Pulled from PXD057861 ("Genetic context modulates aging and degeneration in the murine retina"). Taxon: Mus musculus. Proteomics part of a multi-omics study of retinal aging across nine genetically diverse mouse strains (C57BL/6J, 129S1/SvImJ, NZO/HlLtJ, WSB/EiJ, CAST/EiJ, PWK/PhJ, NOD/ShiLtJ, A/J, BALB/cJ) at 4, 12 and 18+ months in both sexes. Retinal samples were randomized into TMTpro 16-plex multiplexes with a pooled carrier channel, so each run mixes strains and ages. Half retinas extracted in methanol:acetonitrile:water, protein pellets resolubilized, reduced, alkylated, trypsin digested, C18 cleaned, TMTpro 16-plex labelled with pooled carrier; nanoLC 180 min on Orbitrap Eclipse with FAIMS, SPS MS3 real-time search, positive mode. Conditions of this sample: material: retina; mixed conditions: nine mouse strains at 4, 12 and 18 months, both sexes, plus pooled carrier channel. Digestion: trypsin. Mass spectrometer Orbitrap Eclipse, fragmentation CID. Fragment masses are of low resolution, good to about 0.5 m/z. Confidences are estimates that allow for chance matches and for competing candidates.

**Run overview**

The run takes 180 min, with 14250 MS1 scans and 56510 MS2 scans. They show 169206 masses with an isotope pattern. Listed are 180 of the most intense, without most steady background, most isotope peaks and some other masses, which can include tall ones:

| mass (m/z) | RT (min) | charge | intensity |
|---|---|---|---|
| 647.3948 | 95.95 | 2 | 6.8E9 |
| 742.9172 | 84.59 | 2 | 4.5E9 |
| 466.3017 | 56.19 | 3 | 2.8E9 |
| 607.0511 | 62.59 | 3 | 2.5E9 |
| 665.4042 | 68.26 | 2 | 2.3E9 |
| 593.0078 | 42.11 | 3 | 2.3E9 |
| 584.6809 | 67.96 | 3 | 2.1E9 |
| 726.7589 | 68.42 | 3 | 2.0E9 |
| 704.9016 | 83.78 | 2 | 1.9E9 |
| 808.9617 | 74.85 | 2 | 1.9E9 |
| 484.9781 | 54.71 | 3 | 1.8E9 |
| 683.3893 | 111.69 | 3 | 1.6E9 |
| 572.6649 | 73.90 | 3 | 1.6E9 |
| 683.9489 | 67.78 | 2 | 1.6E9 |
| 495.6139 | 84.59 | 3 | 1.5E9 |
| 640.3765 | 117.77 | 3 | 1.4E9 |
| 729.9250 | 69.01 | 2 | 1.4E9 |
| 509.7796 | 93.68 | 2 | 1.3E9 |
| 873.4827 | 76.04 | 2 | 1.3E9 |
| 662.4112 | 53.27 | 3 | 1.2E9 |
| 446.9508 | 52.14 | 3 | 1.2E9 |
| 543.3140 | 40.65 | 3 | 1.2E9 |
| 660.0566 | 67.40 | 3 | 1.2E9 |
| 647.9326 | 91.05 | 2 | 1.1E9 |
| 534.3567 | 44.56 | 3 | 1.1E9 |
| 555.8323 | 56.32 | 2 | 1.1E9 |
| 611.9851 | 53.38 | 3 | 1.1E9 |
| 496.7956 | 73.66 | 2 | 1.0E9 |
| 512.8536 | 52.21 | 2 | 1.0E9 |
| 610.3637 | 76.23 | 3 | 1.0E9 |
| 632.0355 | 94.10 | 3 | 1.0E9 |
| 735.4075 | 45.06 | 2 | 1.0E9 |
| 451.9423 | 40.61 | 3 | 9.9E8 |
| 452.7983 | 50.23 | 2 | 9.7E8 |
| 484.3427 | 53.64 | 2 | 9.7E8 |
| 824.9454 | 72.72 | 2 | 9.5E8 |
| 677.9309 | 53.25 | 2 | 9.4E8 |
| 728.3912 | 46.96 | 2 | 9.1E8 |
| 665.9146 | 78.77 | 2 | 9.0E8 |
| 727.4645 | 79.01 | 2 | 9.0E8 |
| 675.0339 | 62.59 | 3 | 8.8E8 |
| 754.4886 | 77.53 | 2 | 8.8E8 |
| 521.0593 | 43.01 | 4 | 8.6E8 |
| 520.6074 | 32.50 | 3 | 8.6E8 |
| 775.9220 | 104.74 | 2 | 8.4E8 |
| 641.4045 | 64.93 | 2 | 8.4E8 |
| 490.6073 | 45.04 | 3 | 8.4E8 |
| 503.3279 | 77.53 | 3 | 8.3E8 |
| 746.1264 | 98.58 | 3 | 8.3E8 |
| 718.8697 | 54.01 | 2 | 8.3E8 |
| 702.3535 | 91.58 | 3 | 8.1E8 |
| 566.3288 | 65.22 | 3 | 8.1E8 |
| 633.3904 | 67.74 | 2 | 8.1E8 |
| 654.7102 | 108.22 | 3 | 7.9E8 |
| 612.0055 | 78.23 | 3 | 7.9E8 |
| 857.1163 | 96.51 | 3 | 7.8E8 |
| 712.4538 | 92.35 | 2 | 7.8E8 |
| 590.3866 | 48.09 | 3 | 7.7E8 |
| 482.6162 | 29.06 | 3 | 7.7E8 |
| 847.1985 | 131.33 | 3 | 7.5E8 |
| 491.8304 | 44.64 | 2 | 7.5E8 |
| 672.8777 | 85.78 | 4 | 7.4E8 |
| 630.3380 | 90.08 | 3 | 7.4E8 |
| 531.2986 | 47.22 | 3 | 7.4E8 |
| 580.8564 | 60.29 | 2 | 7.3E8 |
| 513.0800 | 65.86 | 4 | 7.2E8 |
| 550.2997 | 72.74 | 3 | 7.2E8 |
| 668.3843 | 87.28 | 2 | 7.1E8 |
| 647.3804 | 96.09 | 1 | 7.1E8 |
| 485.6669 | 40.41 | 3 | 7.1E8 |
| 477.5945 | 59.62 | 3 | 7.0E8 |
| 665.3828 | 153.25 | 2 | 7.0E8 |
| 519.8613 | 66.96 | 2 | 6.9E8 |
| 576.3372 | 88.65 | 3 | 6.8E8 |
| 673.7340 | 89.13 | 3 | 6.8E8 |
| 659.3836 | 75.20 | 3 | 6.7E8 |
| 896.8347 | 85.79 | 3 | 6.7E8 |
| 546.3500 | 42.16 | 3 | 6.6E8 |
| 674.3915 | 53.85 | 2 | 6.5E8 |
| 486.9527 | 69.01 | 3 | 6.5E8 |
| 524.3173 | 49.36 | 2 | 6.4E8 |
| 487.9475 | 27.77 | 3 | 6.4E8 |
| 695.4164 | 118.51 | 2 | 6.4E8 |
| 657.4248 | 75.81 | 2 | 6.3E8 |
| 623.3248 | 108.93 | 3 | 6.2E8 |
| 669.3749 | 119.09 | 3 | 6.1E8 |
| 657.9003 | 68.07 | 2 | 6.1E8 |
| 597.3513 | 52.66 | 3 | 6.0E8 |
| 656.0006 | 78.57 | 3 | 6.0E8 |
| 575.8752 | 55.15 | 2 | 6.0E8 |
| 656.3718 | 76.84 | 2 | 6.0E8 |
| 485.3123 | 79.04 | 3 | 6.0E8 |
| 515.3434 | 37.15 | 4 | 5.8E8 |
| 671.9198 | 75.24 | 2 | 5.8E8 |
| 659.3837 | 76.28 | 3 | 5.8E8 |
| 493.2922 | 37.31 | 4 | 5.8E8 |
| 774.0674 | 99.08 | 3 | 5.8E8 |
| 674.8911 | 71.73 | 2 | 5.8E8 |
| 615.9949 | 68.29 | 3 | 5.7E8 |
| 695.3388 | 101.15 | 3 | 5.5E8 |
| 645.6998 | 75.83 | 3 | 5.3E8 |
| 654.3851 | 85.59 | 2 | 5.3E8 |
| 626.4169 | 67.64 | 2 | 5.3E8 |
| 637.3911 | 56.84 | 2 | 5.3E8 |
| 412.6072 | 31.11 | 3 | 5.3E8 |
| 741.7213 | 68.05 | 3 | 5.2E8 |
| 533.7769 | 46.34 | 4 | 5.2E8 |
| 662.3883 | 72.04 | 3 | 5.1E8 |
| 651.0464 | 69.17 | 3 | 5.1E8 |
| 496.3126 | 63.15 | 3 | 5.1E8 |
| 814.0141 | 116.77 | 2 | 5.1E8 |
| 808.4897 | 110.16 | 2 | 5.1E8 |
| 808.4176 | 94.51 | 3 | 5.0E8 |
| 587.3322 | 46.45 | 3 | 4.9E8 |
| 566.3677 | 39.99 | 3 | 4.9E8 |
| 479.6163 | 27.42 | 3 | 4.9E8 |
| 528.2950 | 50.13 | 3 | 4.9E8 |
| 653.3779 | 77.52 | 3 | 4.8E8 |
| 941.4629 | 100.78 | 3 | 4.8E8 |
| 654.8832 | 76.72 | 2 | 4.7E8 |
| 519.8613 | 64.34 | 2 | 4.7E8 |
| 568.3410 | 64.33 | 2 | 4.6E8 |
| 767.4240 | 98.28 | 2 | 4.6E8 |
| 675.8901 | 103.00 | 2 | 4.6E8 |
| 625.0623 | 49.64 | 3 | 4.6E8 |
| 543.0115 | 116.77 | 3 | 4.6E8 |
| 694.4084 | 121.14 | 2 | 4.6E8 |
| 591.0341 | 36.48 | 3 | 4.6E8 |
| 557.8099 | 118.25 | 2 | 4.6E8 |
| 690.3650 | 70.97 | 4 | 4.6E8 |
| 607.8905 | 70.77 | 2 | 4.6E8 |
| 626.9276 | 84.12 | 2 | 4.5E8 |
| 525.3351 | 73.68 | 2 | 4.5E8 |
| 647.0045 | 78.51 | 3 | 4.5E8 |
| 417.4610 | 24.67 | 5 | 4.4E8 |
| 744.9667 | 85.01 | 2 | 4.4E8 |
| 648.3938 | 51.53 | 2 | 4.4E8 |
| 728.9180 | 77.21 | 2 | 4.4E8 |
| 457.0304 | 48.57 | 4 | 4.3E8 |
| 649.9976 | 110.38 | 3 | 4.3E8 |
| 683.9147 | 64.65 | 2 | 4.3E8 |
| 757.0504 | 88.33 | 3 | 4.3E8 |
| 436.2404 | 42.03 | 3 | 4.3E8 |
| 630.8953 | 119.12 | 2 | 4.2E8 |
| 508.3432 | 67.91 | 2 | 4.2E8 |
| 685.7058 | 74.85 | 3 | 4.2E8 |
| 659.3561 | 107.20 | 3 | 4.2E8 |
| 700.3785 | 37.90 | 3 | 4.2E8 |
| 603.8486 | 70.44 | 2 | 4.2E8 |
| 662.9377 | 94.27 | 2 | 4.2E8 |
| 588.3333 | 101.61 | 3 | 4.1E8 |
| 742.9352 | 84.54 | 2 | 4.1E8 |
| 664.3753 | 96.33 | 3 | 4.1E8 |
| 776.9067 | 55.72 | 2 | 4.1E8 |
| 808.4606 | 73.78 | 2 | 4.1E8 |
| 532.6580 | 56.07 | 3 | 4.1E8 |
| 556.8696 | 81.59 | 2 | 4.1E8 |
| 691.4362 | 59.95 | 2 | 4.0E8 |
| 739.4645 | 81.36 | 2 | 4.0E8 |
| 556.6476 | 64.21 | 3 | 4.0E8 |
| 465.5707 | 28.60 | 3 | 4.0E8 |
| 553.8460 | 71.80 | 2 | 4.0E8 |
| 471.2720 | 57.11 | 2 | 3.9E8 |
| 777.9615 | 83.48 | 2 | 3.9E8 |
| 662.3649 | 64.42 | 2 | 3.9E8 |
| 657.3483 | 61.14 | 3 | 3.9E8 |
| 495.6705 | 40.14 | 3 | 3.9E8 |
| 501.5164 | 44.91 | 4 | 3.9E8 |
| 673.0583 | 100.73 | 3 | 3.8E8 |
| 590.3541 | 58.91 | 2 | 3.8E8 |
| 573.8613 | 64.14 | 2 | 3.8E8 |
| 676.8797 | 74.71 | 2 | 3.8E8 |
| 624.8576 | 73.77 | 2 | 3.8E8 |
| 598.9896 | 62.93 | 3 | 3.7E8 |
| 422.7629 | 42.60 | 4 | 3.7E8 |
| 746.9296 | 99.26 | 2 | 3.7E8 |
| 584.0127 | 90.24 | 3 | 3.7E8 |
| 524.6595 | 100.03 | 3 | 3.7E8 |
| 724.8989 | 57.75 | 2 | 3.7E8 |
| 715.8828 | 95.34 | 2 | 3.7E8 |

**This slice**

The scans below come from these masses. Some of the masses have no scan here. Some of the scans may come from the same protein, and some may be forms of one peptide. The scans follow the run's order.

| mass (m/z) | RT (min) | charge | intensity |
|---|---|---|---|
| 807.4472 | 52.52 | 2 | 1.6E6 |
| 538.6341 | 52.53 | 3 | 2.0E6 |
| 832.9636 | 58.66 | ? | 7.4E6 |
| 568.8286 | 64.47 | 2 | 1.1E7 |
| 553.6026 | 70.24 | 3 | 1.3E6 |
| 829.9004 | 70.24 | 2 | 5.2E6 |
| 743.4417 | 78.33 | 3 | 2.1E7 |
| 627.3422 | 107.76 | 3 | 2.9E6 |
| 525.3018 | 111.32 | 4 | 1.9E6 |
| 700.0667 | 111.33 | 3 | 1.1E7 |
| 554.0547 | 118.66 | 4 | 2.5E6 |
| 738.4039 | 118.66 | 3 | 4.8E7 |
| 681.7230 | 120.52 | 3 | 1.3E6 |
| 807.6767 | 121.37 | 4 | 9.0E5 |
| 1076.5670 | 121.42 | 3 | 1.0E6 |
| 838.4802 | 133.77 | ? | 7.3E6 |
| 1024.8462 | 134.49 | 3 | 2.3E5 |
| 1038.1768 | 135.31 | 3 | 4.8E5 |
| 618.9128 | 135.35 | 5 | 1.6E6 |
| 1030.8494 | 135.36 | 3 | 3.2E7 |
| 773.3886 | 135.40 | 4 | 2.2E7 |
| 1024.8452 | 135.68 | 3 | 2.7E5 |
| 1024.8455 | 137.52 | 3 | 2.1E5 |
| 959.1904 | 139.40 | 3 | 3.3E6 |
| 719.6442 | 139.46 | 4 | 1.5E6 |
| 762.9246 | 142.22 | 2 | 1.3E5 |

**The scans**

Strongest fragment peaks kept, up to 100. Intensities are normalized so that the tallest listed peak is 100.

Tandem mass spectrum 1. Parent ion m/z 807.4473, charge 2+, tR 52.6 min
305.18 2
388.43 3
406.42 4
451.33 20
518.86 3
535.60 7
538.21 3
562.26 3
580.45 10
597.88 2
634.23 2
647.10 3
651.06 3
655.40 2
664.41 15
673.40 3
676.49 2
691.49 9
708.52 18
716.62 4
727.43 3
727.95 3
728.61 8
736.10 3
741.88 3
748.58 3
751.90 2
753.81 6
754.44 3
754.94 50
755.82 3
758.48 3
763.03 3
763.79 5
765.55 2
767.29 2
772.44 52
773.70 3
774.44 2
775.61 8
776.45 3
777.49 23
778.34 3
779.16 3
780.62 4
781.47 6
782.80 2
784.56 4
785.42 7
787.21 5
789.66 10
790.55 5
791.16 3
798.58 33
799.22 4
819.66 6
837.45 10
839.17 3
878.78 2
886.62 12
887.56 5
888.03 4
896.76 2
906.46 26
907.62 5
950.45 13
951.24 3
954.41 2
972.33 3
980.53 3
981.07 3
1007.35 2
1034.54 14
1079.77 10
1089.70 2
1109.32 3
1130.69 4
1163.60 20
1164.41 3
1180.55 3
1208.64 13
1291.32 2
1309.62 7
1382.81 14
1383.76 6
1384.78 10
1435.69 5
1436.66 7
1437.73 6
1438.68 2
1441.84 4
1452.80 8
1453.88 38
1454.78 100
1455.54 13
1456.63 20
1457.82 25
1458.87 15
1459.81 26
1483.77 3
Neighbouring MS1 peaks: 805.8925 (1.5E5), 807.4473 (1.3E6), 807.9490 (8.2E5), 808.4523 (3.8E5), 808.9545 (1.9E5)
Proposed peptide: [+304.2071]-TEELEQEK[+304.2071] [0.99]
Peak annotations:
m/z 451.33: y1
m/z 580.45: y2
m/z 708.52: y3
m/z 837.45: y4
m/z 950.45: y5
m/z 1079.77: y6
m/z 1208.64: y7
m/z 406.42: b1
m/z 664.41: b3
m/z 777.49: b4
m/z 906.46: b5
m/z 1034.54: b6
m/z 1163.60: b7
m/z 691.49: y3-NH3
m/z 798.58: p-H2O^2
m/z 778.34: b4 iso1
m/z 907.62: b5 iso1
m/z 1164.41: b7 iso1

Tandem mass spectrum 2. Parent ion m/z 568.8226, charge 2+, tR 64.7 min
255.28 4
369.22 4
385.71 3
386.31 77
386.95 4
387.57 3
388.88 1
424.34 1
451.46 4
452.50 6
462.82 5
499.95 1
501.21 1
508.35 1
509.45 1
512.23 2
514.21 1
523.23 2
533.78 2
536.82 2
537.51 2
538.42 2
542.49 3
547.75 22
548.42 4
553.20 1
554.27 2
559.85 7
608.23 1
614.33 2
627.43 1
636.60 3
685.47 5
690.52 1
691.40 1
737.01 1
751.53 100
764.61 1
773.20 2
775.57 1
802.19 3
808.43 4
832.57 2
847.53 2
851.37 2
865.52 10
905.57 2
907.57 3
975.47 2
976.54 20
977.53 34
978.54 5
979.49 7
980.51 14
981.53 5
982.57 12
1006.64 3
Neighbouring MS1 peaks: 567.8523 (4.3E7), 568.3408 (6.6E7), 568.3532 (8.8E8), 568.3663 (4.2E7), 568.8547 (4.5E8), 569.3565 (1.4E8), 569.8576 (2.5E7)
Proposed peptide: [+304.2071]-FALDGGPR [0.99]
Peak annotations:
m/z 386.31: y4
m/z 614.33: y6
m/z 685.47: y7
m/z 452.50: b1
m/z 636.60: b3
m/z 751.53: b4
m/z 808.43: b5
m/z 865.52: b6
m/z 255.28: y2-NH3
m/z 369.22: y4-NH3
m/z 847.53: b6-H2O
m/z 559.85: p-H2O^2

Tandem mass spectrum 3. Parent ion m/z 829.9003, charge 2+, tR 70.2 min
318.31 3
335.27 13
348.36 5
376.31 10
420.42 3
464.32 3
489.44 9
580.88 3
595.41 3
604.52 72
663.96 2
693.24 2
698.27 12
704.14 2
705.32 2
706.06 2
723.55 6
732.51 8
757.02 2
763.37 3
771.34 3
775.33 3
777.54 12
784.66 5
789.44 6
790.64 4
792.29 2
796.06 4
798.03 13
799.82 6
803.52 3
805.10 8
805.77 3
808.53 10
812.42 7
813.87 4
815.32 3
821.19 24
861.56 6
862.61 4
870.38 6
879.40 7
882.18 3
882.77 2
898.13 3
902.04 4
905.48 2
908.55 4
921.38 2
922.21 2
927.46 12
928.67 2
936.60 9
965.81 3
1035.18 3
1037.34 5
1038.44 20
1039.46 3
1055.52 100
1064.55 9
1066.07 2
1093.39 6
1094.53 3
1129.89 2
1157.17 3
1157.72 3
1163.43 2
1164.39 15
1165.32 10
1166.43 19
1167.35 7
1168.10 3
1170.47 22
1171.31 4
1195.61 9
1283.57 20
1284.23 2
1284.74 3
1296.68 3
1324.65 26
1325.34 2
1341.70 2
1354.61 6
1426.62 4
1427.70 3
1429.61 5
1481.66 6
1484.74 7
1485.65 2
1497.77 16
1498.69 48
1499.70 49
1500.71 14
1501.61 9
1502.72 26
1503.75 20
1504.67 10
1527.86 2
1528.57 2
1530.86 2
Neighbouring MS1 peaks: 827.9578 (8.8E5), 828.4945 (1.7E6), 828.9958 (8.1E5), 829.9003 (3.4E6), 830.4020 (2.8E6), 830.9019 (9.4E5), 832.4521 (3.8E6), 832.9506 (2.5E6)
Proposed peptide: [+304.2071]-ALDQGFQMEC[+57.0215]R [0.99]
Peak annotations:
m/z 335.27: y2
m/z 595.41: y4
m/z 870.38: y6
m/z 927.46: y7
m/z 1055.52: y8
m/z 1170.47: y9
m/z 1283.57: y10
m/z 376.31: b1
m/z 489.44: b2
m/z 604.52: b3
m/z 732.51: b4
m/z 789.44: b5
m/z 936.60: b6
m/z 1064.55: b7
m/z 1195.61: b8
m/z 1324.65: b9
m/z 1484.74: b10
m/z 705.32: y5-H2O
m/z 1038.44: y8-NH3
m/z 348.36: a1
m/z 908.55: a6
m/z 821.19: p-H2O^2
m/z 1039.46: y8-NH3 iso1
m/z 1171.31: y9 iso1
m/z 1485.65: b10 iso1

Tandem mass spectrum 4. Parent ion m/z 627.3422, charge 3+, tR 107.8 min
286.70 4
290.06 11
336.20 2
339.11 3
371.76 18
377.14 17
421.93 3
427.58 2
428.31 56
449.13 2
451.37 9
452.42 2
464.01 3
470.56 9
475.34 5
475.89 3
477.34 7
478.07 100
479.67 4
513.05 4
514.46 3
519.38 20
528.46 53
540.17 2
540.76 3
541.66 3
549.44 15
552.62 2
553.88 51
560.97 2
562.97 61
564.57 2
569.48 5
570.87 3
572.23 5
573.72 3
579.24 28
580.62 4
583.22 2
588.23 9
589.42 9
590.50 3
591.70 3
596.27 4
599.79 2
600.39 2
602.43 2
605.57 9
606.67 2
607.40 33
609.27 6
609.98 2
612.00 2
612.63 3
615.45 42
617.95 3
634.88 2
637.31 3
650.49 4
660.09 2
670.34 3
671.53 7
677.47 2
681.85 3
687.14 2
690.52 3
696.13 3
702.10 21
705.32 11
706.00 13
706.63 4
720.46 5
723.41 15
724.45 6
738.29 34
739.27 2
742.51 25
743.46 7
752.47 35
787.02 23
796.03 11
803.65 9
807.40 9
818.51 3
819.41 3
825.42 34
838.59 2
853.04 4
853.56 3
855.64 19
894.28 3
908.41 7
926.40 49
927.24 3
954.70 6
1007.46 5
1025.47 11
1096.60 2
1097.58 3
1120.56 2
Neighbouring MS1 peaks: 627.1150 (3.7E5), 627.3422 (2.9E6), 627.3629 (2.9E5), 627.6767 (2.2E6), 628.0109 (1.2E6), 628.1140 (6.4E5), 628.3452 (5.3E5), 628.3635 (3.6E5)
Proposed peptide: [+304.2071]-GLPVALVTSMETSDR [0.99]
Peak annotations:
m/z 290.06: y2
m/z 377.14: y3
m/z 607.40: y5
m/z 738.29: y6
m/z 825.42: y7
m/z 926.40: y8
m/z 1025.47: y9
m/z 605.57: y11^2
m/z 475.34: b2
m/z 671.53: b4
m/z 742.51: b5
m/z 371.76: b5^2
m/z 855.64: b6
m/z 428.31: b6^2
m/z 954.70: b7
m/z 528.46: b8^2
m/z 702.10: b11^2
m/z 752.47: b12^2
m/z 796.03: b13^2
m/z 519.38: b8-H2O^2
m/z 562.97: b9-H2O^2
m/z 787.02: b13-H2O^2
m/z 478.07: b7^2 or y4
m/z 739.27: y6 iso1
m/z 743.46: b5 iso1
m/z 927.24: y8 iso1

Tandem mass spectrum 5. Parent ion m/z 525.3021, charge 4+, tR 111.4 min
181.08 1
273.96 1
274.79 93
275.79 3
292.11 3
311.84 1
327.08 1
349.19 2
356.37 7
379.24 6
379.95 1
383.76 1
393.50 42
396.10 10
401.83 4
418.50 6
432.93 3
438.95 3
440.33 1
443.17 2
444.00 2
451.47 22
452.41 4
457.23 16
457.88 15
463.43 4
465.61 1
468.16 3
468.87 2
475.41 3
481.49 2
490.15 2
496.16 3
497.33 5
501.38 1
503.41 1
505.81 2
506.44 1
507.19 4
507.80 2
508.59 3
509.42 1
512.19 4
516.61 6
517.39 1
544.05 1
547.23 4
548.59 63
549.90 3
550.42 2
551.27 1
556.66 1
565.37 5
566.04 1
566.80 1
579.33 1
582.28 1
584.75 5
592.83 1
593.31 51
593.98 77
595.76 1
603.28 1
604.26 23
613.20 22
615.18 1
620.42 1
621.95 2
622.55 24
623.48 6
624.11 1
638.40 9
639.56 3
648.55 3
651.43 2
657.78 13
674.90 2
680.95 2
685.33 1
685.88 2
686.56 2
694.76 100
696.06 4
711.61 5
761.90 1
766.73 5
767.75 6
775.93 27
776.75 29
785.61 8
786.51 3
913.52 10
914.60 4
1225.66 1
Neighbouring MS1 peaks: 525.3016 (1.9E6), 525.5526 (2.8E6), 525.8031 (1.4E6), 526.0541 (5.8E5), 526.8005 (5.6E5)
Proposed peptide: [+304.2071]-LFGYQPTIYYPK[+304.2071] [0.99]
Peak annotations:
m/z 451.47: y1
m/z 548.59: y2
m/z 274.79: y2^2
m/z 711.61: y3
m/z 356.37: y3^2
m/z 593.31: y7^2
m/z 657.78: y8^2
m/z 418.50: b1
m/z 565.37: b2
m/z 622.55: b3
m/z 785.61: b4
m/z 393.50: b4^2
m/z 913.52: b5
m/z 613.20: b8^2
m/z 694.76: b9^2
m/z 775.93: b10^2
m/z 604.26: b8-H2O^2
m/z 452.41: y1 iso1
m/z 623.48: b3 iso1
m/z 786.51: b4 iso1
m/z 914.60: b5 iso1

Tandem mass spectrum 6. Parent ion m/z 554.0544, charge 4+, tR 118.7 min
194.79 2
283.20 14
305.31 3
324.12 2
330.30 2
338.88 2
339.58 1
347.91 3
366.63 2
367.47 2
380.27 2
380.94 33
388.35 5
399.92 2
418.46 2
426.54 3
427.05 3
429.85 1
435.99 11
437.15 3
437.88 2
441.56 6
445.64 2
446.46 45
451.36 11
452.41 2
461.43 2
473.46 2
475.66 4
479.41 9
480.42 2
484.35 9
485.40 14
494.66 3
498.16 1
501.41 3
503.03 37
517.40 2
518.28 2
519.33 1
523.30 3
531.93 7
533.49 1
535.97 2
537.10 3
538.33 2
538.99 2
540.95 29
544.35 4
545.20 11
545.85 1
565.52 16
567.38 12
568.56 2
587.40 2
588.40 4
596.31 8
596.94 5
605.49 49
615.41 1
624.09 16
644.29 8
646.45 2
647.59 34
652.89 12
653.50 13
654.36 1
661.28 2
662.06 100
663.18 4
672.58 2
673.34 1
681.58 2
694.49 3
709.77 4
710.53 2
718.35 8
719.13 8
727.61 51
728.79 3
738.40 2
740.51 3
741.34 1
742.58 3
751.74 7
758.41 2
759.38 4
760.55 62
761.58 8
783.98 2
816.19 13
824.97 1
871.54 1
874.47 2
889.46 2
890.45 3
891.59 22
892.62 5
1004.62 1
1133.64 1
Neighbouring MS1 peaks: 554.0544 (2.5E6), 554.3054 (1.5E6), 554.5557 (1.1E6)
Proposed peptide: [+304.2071]-LDNLMLELDGTENK[+304.2071] [0.99]
Peak annotations:
m/z 451.36: y1
m/z 565.52: y2
m/z 283.20: y2^2
m/z 694.49: y3
m/z 347.91: y3^2
m/z 484.35: y6^2
m/z 540.95: y7^2
m/z 605.49: y8^2
m/z 662.06: y9^2
m/z 727.61: y10^2
m/z 783.98: y11^2
m/z 418.46: b1
m/z 647.59: b3
m/z 380.94: b4^2
m/z 891.59: b5
m/z 446.46: b5^2
m/z 503.03: b6^2
m/z 567.38: b7^2
m/z 624.09: b8^2
m/z 681.58: b9^2
m/z 652.89: y9-H2O^2
m/z 742.58: b4-H2O
m/z 816.19: b12-H2O^2
m/z 760.55: b4 or b11^2
m/z 452.41: y1 iso1
m/z 892.62: b5 iso1

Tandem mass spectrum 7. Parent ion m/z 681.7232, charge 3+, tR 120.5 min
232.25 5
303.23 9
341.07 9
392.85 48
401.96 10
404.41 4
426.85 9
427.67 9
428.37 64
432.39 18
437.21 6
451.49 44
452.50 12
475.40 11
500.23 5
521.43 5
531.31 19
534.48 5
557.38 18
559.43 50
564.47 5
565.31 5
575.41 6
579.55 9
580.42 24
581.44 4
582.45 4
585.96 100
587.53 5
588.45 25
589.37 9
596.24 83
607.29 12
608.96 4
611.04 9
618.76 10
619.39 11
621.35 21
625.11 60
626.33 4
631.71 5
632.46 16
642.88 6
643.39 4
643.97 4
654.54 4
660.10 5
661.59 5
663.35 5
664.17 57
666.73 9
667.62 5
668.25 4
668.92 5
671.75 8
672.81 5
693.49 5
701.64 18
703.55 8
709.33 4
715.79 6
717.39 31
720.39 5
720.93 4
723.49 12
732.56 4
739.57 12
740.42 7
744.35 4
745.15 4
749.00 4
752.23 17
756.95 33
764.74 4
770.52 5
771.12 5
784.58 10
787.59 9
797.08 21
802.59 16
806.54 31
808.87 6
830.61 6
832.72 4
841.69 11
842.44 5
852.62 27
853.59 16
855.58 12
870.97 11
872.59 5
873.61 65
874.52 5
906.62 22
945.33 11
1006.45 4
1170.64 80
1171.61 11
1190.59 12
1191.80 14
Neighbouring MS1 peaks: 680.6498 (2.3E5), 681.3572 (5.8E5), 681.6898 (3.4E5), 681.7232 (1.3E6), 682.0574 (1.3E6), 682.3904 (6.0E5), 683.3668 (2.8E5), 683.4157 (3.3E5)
Proposed peptide: [+304.2071]-VALITAPQDLWVEAGR [0.99]
Peak annotations:
m/z 232.25: y2
m/z 303.23: y3
m/z 432.39: y4
m/z 531.31: y5
m/z 717.39: y6
m/z 830.61: y7
m/z 1170.64: y10
m/z 585.96: y10^2
m/z 621.35: y11^2
m/z 671.75: y12^2
m/z 404.41: b1
m/z 475.40: b2
m/z 588.45: b3
m/z 701.64: b4
m/z 802.59: b5
m/z 401.96: b5^2
m/z 873.61: b6
m/z 607.29: b9^2
m/z 664.17: b10^2
m/z 756.95: b11^2
m/z 806.54: b12^2
m/z 870.97: b13^2
m/z 906.62: b14^2
m/z 784.58: b5-H2O
m/z 855.58: b6-H2O
m/z 589.37: b3 iso1
m/z 874.52: b6 iso1
m/z 1171.61: y10 iso1

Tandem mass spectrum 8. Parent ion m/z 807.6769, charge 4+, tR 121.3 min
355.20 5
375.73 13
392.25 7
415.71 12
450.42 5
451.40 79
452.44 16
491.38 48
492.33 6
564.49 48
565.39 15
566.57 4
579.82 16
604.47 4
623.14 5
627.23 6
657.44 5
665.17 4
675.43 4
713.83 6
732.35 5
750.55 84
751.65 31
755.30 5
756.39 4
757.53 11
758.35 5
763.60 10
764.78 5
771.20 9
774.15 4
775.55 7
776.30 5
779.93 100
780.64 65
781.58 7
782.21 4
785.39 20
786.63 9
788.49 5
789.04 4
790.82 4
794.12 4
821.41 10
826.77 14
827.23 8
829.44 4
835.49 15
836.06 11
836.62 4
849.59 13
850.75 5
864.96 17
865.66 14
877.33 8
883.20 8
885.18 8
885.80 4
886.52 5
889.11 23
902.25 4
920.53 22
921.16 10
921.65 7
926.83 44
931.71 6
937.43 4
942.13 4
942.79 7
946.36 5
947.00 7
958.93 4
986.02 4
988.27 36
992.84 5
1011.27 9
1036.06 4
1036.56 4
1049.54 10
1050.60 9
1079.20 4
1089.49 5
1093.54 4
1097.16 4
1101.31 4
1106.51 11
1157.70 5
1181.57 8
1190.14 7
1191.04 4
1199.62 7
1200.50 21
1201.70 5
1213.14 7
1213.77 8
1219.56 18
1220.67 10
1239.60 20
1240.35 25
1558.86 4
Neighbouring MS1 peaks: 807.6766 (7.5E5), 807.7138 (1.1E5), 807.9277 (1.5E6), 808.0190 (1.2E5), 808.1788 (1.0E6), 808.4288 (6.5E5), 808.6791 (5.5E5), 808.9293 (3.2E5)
Proposed peptide: [+304.2071]-SVPSQPQESTNVGLYEGDWVWLK[+304.2071] [0.99]
Peak annotations:
m/z 451.40: y1
m/z 564.49: y2
m/z 750.55: y3
m/z 375.73: y3^2
m/z 849.59: y4
m/z 604.47: y7^2
m/z 835.49: y11^2
m/z 885.18: y12^2
m/z 942.13: y13^2
m/z 1036.06: y15^2
m/z 1213.14: y18^2
m/z 392.25: b1
m/z 491.38: b2
m/z 675.43: b4
m/z 1157.70: b8
m/z 1558.86: b12
m/z 779.93: b12^2
m/z 864.96: b14^2
m/z 1011.27: b16^2
m/z 1097.16: b18^2
m/z 1190.14: b19^2
m/z 1239.60: b20^2
m/z 657.44: b4-H2O
m/z 771.20: b12-H2O^2
m/z 775.55: a5
m/z 452.44: y1 iso1
m/z 492.33: b2 iso1
m/z 565.39: y2 iso1
m/z 751.65: y3 iso1
m/z 850.75: y4 iso1

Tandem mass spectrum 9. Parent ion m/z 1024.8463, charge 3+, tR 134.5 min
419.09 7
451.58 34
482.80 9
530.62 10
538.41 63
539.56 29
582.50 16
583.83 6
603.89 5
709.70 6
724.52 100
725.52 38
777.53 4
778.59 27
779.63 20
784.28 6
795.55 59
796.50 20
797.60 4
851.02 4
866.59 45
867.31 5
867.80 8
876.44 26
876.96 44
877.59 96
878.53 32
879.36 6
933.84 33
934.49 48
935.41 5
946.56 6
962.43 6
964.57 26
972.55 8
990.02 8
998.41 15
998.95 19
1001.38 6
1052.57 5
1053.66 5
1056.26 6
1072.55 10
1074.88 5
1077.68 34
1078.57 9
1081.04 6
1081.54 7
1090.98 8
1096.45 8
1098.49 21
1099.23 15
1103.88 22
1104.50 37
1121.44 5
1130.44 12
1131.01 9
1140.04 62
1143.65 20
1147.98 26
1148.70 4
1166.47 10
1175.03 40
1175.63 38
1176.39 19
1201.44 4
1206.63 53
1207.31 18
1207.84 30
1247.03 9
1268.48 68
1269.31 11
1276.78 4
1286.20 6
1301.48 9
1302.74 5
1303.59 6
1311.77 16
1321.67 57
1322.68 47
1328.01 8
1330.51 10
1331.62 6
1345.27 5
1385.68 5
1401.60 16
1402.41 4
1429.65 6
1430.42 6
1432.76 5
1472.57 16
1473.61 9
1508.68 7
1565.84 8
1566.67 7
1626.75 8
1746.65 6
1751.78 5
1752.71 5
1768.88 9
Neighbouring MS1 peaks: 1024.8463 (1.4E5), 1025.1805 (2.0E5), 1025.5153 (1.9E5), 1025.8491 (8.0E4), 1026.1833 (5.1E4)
Proposed peptide: [+304.2071]-NYPVVSIEDPFDQDD[-18.0106]WAAWSK[+304.2071] [0.50] or [+304.2071]-NYPVVSIEDPFDQD[-18.0106]DWAAWSK[+304.2071] [0.20] or [+304.2071]-NYPVVSIEDPFD[-18.0106]QDDWAAWSK[+304.2071] [0.20]
Same sequence; the site is what is uncertain.
Peak annotations for the leading candidate:
m/z 451.58: y1
m/z 538.41: y2
m/z 724.52: y3
m/z 795.55: y4
m/z 866.59: y5
m/z 1052.57: y6
m/z 1751.78: y12
m/z 876.44: y12^2
m/z 933.84: y13^2
m/z 998.95: y14^2
m/z 1098.49: y16^2
m/z 1147.98: y17^2
m/z 1328.01: y20^2
m/z 582.50: b2
m/z 778.59: b4
m/z 877.59: b5
m/z 964.57: b6
m/z 482.80: b6^2
m/z 1077.68: b7
m/z 1206.63: b8
m/z 1321.67: b9
m/z 1565.84: b11
m/z 1104.50: b16^2
m/z 1175.03: b18^2
m/z 1268.48: b19^2
m/z 1311.77: b20^2
m/z 777.53: y4-H2O
m/z 946.56: b6-H2O
m/z 1302.74: b20-H2O^2
m/z 539.56: y2 iso1
m/z 725.52: y3 iso1
m/z 796.50: y4 iso1
m/z 878.53: b5 iso1
m/z 1078.57: b7 iso1
m/z 1322.68: b9 iso1
m/z 1566.67: b11 iso1
m/z 1752.71: y12 iso1

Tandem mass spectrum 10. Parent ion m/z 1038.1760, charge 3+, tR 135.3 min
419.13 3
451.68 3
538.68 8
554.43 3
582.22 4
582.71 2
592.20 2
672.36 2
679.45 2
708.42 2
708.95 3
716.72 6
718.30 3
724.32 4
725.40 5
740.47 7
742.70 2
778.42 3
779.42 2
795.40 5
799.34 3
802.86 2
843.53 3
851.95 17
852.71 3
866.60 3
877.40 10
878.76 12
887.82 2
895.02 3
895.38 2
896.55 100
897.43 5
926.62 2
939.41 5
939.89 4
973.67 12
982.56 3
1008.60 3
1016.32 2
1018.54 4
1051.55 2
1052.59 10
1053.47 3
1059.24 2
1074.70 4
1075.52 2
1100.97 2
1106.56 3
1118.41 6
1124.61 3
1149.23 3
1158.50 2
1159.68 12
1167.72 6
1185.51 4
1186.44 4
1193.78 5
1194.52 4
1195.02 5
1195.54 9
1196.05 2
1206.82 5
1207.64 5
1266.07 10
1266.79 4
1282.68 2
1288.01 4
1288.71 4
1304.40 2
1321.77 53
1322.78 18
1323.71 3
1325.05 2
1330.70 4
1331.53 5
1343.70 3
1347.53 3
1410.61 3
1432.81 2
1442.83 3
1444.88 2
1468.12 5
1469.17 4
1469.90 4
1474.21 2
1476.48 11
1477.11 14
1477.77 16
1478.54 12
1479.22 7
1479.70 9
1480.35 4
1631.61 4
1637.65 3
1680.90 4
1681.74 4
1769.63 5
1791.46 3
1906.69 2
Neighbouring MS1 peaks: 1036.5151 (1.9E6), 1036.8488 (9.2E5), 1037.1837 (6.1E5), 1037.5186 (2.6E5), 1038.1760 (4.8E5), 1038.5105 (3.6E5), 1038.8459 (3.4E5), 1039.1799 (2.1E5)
Proposed peptide: [+304.2071]-NYPVVSIEDPFDQDDWAAWSK[+304.2071] + a sodium ion in place of a proton (+21.982 Da) (site open) [0.90]
Peak annotations:
m/z 724.32: y3
m/z 795.40: y4
m/z 866.60: y5
m/z 1052.59: y6
m/z 1167.72: y7
m/z 1432.81: y9
m/z 896.55: y12^2
m/z 1018.54: y14^2
m/z 1266.07: y19^2
m/z 582.22: b2
m/z 679.45: b3
m/z 877.40: b5
m/z 1206.82: b8
m/z 1321.77: b9
m/z 1680.90: b12
m/z 973.67: b14^2
m/z 1159.68: b17^2
m/z 1195.54: b18^2
m/z 554.43: a2
m/z 1053.47: y6 iso1
m/z 1207.64: b8 iso1
m/z 1322.78: b9 iso1
m/z 1681.74: b12 iso1

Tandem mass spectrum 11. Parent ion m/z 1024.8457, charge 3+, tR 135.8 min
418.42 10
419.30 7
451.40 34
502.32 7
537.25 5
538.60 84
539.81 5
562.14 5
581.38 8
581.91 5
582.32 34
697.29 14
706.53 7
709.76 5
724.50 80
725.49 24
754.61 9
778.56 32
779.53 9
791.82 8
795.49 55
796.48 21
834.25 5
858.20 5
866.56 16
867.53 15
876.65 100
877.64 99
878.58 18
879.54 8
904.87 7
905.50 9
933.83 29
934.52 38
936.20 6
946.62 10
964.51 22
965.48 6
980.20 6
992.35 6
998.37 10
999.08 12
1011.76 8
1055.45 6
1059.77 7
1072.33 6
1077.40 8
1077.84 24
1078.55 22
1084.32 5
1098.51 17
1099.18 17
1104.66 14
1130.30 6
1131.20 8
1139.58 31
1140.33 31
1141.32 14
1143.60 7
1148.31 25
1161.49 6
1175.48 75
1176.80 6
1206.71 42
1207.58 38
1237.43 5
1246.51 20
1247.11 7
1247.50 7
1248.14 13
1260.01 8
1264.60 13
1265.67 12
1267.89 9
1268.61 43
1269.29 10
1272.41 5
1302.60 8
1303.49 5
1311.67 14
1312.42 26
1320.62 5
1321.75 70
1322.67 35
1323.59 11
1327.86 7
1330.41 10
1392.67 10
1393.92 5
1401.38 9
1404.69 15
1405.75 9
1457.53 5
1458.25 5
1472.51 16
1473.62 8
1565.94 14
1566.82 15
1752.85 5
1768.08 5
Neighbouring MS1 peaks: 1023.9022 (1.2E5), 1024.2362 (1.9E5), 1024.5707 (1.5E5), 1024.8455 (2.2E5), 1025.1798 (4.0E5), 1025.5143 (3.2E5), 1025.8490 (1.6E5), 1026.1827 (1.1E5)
Proposed peptide: [+304.2071]-NYPVVSIEDPFDQDD[-18.0106]WAAWSK[+304.2071] [0.45] or [+304.2071]-NYPVVSIEDPFDQD[-18.0106]DWAAWSK[+304.2071] [0.40] or something else [0.15]
Same sequence; the site is what is uncertain.
Peak annotations for the leading candidate:
m/z 451.40: y1
m/z 538.60: y2
m/z 724.50: y3
m/z 795.49: y4
m/z 866.56: y5
m/z 1264.60: y8
m/z 1392.67: y9
m/z 754.61: y10^2
m/z 876.65: y12^2
m/z 933.83: y13^2
m/z 998.37: y14^2
m/z 1098.51: y16^2
m/z 1148.31: y17^2
m/z 1246.51: y19^2
m/z 1327.86: y20^2
m/z 582.32: b2
m/z 778.56: b4
m/z 964.51: b6
m/z 1077.84: b7
m/z 1206.71: b8
m/z 1321.75: b9
m/z 1565.94: b11
m/z 1139.58: b17^2
m/z 1175.48: b18^2
m/z 1311.67: b20^2
m/z 706.53: y3-H2O
m/z 946.62: b6-H2O
m/z 1059.77: b7-H2O
m/z 725.49: y3 iso1
m/z 779.53: b4 iso1
m/z 796.48: y4 iso1
m/z 965.48: b6 iso1
m/z 1207.58: b8 iso1
m/z 1265.67: y8 iso1
m/z 1322.67: b9 iso1
m/z 1566.82: b11 iso1

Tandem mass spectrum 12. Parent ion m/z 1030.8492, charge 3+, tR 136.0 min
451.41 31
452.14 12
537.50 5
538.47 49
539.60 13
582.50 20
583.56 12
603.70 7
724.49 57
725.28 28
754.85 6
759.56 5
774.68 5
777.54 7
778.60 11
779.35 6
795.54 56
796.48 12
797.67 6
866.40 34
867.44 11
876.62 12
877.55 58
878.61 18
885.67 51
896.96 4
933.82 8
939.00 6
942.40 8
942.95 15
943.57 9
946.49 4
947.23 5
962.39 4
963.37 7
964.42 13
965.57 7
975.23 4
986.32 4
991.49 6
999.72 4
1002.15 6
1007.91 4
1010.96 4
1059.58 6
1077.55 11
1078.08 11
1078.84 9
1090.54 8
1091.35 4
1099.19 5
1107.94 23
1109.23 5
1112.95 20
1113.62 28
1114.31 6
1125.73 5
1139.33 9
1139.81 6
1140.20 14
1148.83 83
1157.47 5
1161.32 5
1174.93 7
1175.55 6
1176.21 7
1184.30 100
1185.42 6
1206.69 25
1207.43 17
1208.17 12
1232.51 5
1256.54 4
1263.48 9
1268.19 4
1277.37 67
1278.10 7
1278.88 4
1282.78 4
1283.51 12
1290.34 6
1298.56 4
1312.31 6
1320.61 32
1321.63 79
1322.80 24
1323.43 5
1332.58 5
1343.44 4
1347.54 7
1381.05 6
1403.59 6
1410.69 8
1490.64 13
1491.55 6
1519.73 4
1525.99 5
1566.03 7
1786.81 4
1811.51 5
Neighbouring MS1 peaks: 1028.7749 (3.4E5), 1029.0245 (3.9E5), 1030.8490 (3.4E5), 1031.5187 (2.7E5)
Relative to scan 10, the neutral mass is about 21.98 Da lighter. Shared peaks include that scan's b2, b5, b9, y3, y4 and y5. Moved by the same mass, divided by the ion's charge: that scan's b17^2 to 1148.83, b18^2 to 1184.30, y9 to 1410.69, y12^2 to 885.67.
Proposed peptide: [+304.2071]-NYPVVSIEDPFDQDDWAAWSK[+304.2071] [0.99]
Peak annotations:
m/z 451.41: y1
m/z 538.47: y2
m/z 724.49: y3
m/z 795.54: y4
m/z 866.40: y5
m/z 1282.78: y8
m/z 1410.69: y9
m/z 885.67: y12^2
m/z 942.95: y13^2
m/z 1107.94: y16^2
m/z 582.50: b2
m/z 877.55: b5
m/z 1077.55: b7
m/z 1321.63: b9
m/z 1112.95: b16^2
m/z 1148.83: b17^2
m/z 1184.30: b18^2
m/z 1277.37: b19^2
m/z 1320.61: b20^2
m/z 777.54: y4-H2O
m/z 876.62: y12-H2O^2
m/z 946.49: b6-H2O
m/z 1059.58: b7-H2O
m/z 1268.19: b19-H2O^2
m/z 1206.69: b8 or y18^2
m/z 539.60: y2 iso1
m/z 796.48: y4 iso1
m/z 867.44: y5 iso1
m/z 878.61: b5 iso1
m/z 1322.80: b9 iso1

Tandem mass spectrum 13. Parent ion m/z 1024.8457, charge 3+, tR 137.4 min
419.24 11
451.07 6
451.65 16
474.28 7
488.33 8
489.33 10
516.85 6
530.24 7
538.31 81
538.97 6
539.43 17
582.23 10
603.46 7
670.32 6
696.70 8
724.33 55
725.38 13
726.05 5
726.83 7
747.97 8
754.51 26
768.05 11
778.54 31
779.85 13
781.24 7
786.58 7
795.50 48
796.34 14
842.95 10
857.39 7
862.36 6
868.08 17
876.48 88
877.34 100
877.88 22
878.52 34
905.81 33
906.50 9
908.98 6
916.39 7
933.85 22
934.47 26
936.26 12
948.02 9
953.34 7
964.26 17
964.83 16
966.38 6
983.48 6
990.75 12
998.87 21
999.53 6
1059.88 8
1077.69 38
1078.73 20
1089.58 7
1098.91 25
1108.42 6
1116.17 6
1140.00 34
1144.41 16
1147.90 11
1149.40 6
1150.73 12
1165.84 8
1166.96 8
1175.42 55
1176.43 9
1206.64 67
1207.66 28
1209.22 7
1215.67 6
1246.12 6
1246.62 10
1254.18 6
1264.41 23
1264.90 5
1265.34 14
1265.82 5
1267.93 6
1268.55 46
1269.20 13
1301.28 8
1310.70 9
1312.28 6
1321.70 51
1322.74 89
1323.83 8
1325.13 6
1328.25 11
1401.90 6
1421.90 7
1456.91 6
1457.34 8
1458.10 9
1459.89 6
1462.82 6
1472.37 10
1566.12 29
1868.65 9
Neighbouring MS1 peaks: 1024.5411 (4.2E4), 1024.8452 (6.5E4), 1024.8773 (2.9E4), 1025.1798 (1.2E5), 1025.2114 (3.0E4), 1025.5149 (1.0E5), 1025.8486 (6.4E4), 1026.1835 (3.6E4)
Compared with scan 12, the neutral mass is about 18.01 Da lighter. Shared peaks include scan 12's b2, b5, b7, b9, y2, y3 and y4. Moved by the same mass, divided by the ion's charge: scan 12's b17^2 to 1140.00, b18^2 to 1175.42, b19^2 to 1268.55, y8 to 1264.41, y12^2 to 876.48.
Proposed peptide: [+304.2071]-NYPVVSIEDPFDQD[-18.0106]DWAAWSK[+304.2071] [0.60] or [+304.2071]-NYPVVSIEDPFDQDD[-18.0106]WAAWSK[+304.2071] [0.25] or [+304.2071]-NYPVVSIEDPFD[-18.0106]QDDWAAWSK[+304.2071] [0.05]
Same sequence; the site is what is uncertain.
Peak annotations for the leading candidate:
m/z 538.31: y2
m/z 724.33: y3
m/z 795.50: y4
m/z 1264.41: y8
m/z 754.51: y10^2
m/z 876.48: y12^2
m/z 933.85: y13^2
m/z 998.87: y14^2
m/z 1098.91: y16^2
m/z 1147.90: y17^2
m/z 1246.12: y19^2
m/z 419.24: b1
m/z 582.23: b2
m/z 778.54: b4
m/z 877.34: b5
m/z 1077.69: b7
m/z 1206.64: b8
m/z 1321.70: b9
m/z 1140.00: b17^2
m/z 1175.42: b18^2
m/z 1268.55: b19^2
m/z 1150.73: y7-NH3
m/z 1089.58: y16-H2O^2
m/z 725.38: y3 iso1
m/z 796.34: y4 iso1
m/z 1078.73: b7 iso1
m/z 1207.66: b8 iso1

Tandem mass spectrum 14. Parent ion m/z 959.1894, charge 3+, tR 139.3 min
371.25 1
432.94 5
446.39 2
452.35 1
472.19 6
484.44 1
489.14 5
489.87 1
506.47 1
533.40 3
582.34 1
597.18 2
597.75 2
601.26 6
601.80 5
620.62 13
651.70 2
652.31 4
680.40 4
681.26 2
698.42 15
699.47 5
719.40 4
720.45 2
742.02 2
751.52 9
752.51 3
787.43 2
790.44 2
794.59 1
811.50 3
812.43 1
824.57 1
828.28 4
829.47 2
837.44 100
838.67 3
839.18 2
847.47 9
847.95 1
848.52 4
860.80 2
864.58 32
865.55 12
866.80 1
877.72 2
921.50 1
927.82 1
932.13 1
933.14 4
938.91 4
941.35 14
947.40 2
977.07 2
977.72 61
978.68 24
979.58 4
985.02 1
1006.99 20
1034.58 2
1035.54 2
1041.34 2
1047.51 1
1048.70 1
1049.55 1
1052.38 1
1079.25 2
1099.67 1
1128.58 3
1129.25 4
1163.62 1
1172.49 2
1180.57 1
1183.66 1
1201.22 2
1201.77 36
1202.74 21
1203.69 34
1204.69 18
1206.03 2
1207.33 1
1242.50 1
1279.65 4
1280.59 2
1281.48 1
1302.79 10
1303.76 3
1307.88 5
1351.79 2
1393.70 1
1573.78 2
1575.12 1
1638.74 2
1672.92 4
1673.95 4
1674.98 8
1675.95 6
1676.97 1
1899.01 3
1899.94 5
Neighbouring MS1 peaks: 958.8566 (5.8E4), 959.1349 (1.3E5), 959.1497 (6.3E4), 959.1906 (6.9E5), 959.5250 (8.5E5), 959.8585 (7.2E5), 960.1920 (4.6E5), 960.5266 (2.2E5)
Proposed peptide: [+304.2071]-FEVALLPEPC[+57.0215]LTPGSLGAVSSALSR [0.99]
Peak annotations:
m/z 533.40: y5
m/z 719.40: y7
m/z 847.47: y9
m/z 1201.77: y13
m/z 601.26: y13^2
m/z 1302.79: y14
m/z 1672.92: y17
m/z 1899.01: y19
m/z 1006.99: y20^2
m/z 680.40: b3
m/z 751.52: b4
m/z 864.58: b5
m/z 977.72: b6
m/z 1203.69: b8
m/z 1674.98: b12
m/z 1307.88: b23^2
m/z 941.35: y19-H2O^2
m/z 1034.58: b17-H2O^2
m/z 720.45: y7 iso1
m/z 752.51: b4 iso1
m/z 865.55: b5 iso1
m/z 978.68: b6 iso1
m/z 1202.74: y13 iso1
m/z 1204.69: b8 iso1
m/z 1303.76: y14 iso1
m/z 1673.95: y17 iso1
m/z 1675.95: b12 iso1
m/z 1899.94: y19 iso1

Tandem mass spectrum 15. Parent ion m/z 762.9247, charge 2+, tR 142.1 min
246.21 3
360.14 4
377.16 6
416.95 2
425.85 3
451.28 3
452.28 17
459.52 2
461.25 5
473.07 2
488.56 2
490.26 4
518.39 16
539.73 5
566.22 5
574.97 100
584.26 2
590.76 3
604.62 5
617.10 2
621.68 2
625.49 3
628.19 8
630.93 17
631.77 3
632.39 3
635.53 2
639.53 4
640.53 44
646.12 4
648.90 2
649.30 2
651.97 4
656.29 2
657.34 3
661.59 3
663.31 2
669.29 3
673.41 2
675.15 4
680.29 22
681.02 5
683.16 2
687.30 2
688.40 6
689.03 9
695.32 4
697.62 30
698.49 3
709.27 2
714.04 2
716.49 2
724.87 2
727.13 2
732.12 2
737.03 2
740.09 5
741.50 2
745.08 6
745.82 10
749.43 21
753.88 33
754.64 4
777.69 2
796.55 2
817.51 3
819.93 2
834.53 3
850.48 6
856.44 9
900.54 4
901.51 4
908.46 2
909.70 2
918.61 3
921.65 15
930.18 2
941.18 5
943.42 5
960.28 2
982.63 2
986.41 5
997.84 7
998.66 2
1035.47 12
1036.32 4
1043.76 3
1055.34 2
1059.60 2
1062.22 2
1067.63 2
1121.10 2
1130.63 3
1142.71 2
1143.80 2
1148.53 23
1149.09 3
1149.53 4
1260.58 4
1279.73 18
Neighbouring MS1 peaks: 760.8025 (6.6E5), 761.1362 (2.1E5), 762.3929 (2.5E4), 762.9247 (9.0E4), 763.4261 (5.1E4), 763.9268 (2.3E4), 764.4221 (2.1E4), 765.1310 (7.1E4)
Proposed peptide: [+304.2071]-FSPLTANLMNL [0.99]
Peak annotations:
m/z 246.21: y2
m/z 377.16: y3
m/z 490.26: y4
m/z 452.28: b1
m/z 749.43: b4
m/z 850.48: b5
m/z 921.65: b6
m/z 1035.47: b7
m/z 1148.53: b8
m/z 1279.73: b9
m/z 360.14: y3-NH3
m/z 657.34: y6-H2O
m/z 1130.63: b8-H2O
m/z 753.88: p-H2O^2
m/z 1036.32: b7 iso1

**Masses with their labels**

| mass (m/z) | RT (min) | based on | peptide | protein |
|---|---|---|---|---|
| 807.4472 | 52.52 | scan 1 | [+304.2071]-TEELEQEK[+304.2071] | Gucy2e |
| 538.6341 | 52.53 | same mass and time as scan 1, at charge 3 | [+304.2071]-TEELEQEK[+304.2071] | Gucy2e |
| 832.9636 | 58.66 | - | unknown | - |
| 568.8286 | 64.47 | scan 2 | [+304.2071]-FALDGGPR | Gucy2e |
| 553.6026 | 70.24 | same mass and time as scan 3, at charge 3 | [+304.2071]-ALDQGFQMEC[+57.0215]R | Gucy2e |
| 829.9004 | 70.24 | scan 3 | [+304.2071]-ALDQGFQMEC[+57.0215]R | Gucy2e |
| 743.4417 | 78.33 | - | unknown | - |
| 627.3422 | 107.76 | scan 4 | [+304.2071]-GLPVALVTSMETSDR | Gucy2e |
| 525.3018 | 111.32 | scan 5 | [+304.2071]-LFGYQPTIYYPK[+304.2071] | Naxe |
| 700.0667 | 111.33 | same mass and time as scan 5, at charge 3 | [+304.2071]-LFGYQPTIYYPK[+304.2071] | Naxe |
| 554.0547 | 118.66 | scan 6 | [+304.2071]-LDNLMLELDGTENK[+304.2071] | Eno2 |
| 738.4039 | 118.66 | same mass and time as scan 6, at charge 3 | [+304.2071]-LDNLMLELDGTENK[+304.2071] | Eno2 |
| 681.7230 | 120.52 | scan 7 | [+304.2071]-VALITAPQDLWVEAGR | Gucy2e |
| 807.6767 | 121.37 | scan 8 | [+304.2071]-SVPSQPQESTNVGLYEGDWVWLK[+304.2071] | Gucy2e |
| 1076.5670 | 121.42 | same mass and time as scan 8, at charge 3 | [+304.2071]-SVPSQPQESTNVGLYEGDWVWLK[+304.2071] | Gucy2e |
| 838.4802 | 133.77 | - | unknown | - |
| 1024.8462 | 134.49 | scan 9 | [+304.2071]-NYPVVSIEDPFDQDD[-18.0106]WAAWSK[+304.2071] (site uncertain) | Eno2 |
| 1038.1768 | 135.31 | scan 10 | [+304.2071]-NYPVVSIEDPFDQDDWAAWSK[+304.2071] with a sodium ion in place of a proton (+21.982 Da); the site is not settled | Eno2 |
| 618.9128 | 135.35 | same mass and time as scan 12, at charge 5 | [+304.2071]-NYPVVSIEDPFDQDDWAAWSK[+304.2071] | Eno2 |
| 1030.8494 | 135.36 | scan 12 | [+304.2071]-NYPVVSIEDPFDQDDWAAWSK[+304.2071] | Eno2 |
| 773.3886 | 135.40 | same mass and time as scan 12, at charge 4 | [+304.2071]-NYPVVSIEDPFDQDDWAAWSK[+304.2071] | Eno2 |
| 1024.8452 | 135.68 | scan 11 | [+304.2071]-NYPVVSIEDPFDQDD[-18.0106]WAAWSK[+304.2071] (site uncertain) | Eno2 |
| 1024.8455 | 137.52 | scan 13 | [+304.2071]-NYPVVSIEDPFDQD[-18.0106]DWAAWSK[+304.2071] (site uncertain) | Eno2 |
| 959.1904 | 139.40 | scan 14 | [+304.2071]-FEVALLPEPC[+57.0215]LTPGSLGAVSSALSR | Gucy2e |
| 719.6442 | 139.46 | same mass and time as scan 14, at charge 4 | [+304.2071]-FEVALLPEPC[+57.0215]LTPGSLGAVSSALSR | Gucy2e |
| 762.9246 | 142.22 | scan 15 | [+304.2071]-FSPLTANLMNL | Atp5po |

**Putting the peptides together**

- Scans 1, 2, 3, 4, 7, 8 and 14: 7 peptides of Retinal guanylyl cyclase 1 (Gucy2e, P52785). These scans cover residues 91-123, 187-202, 212-226, 544-566, 842-849 and 1033-1043 of its 1108 residues.
- Scans 6, 9, 10, 11, 12 and 13: 2 peptides of Gamma-enolase (Eno2, P17183). These scans cover residues 90-103 and 286-306 of its 434 residues.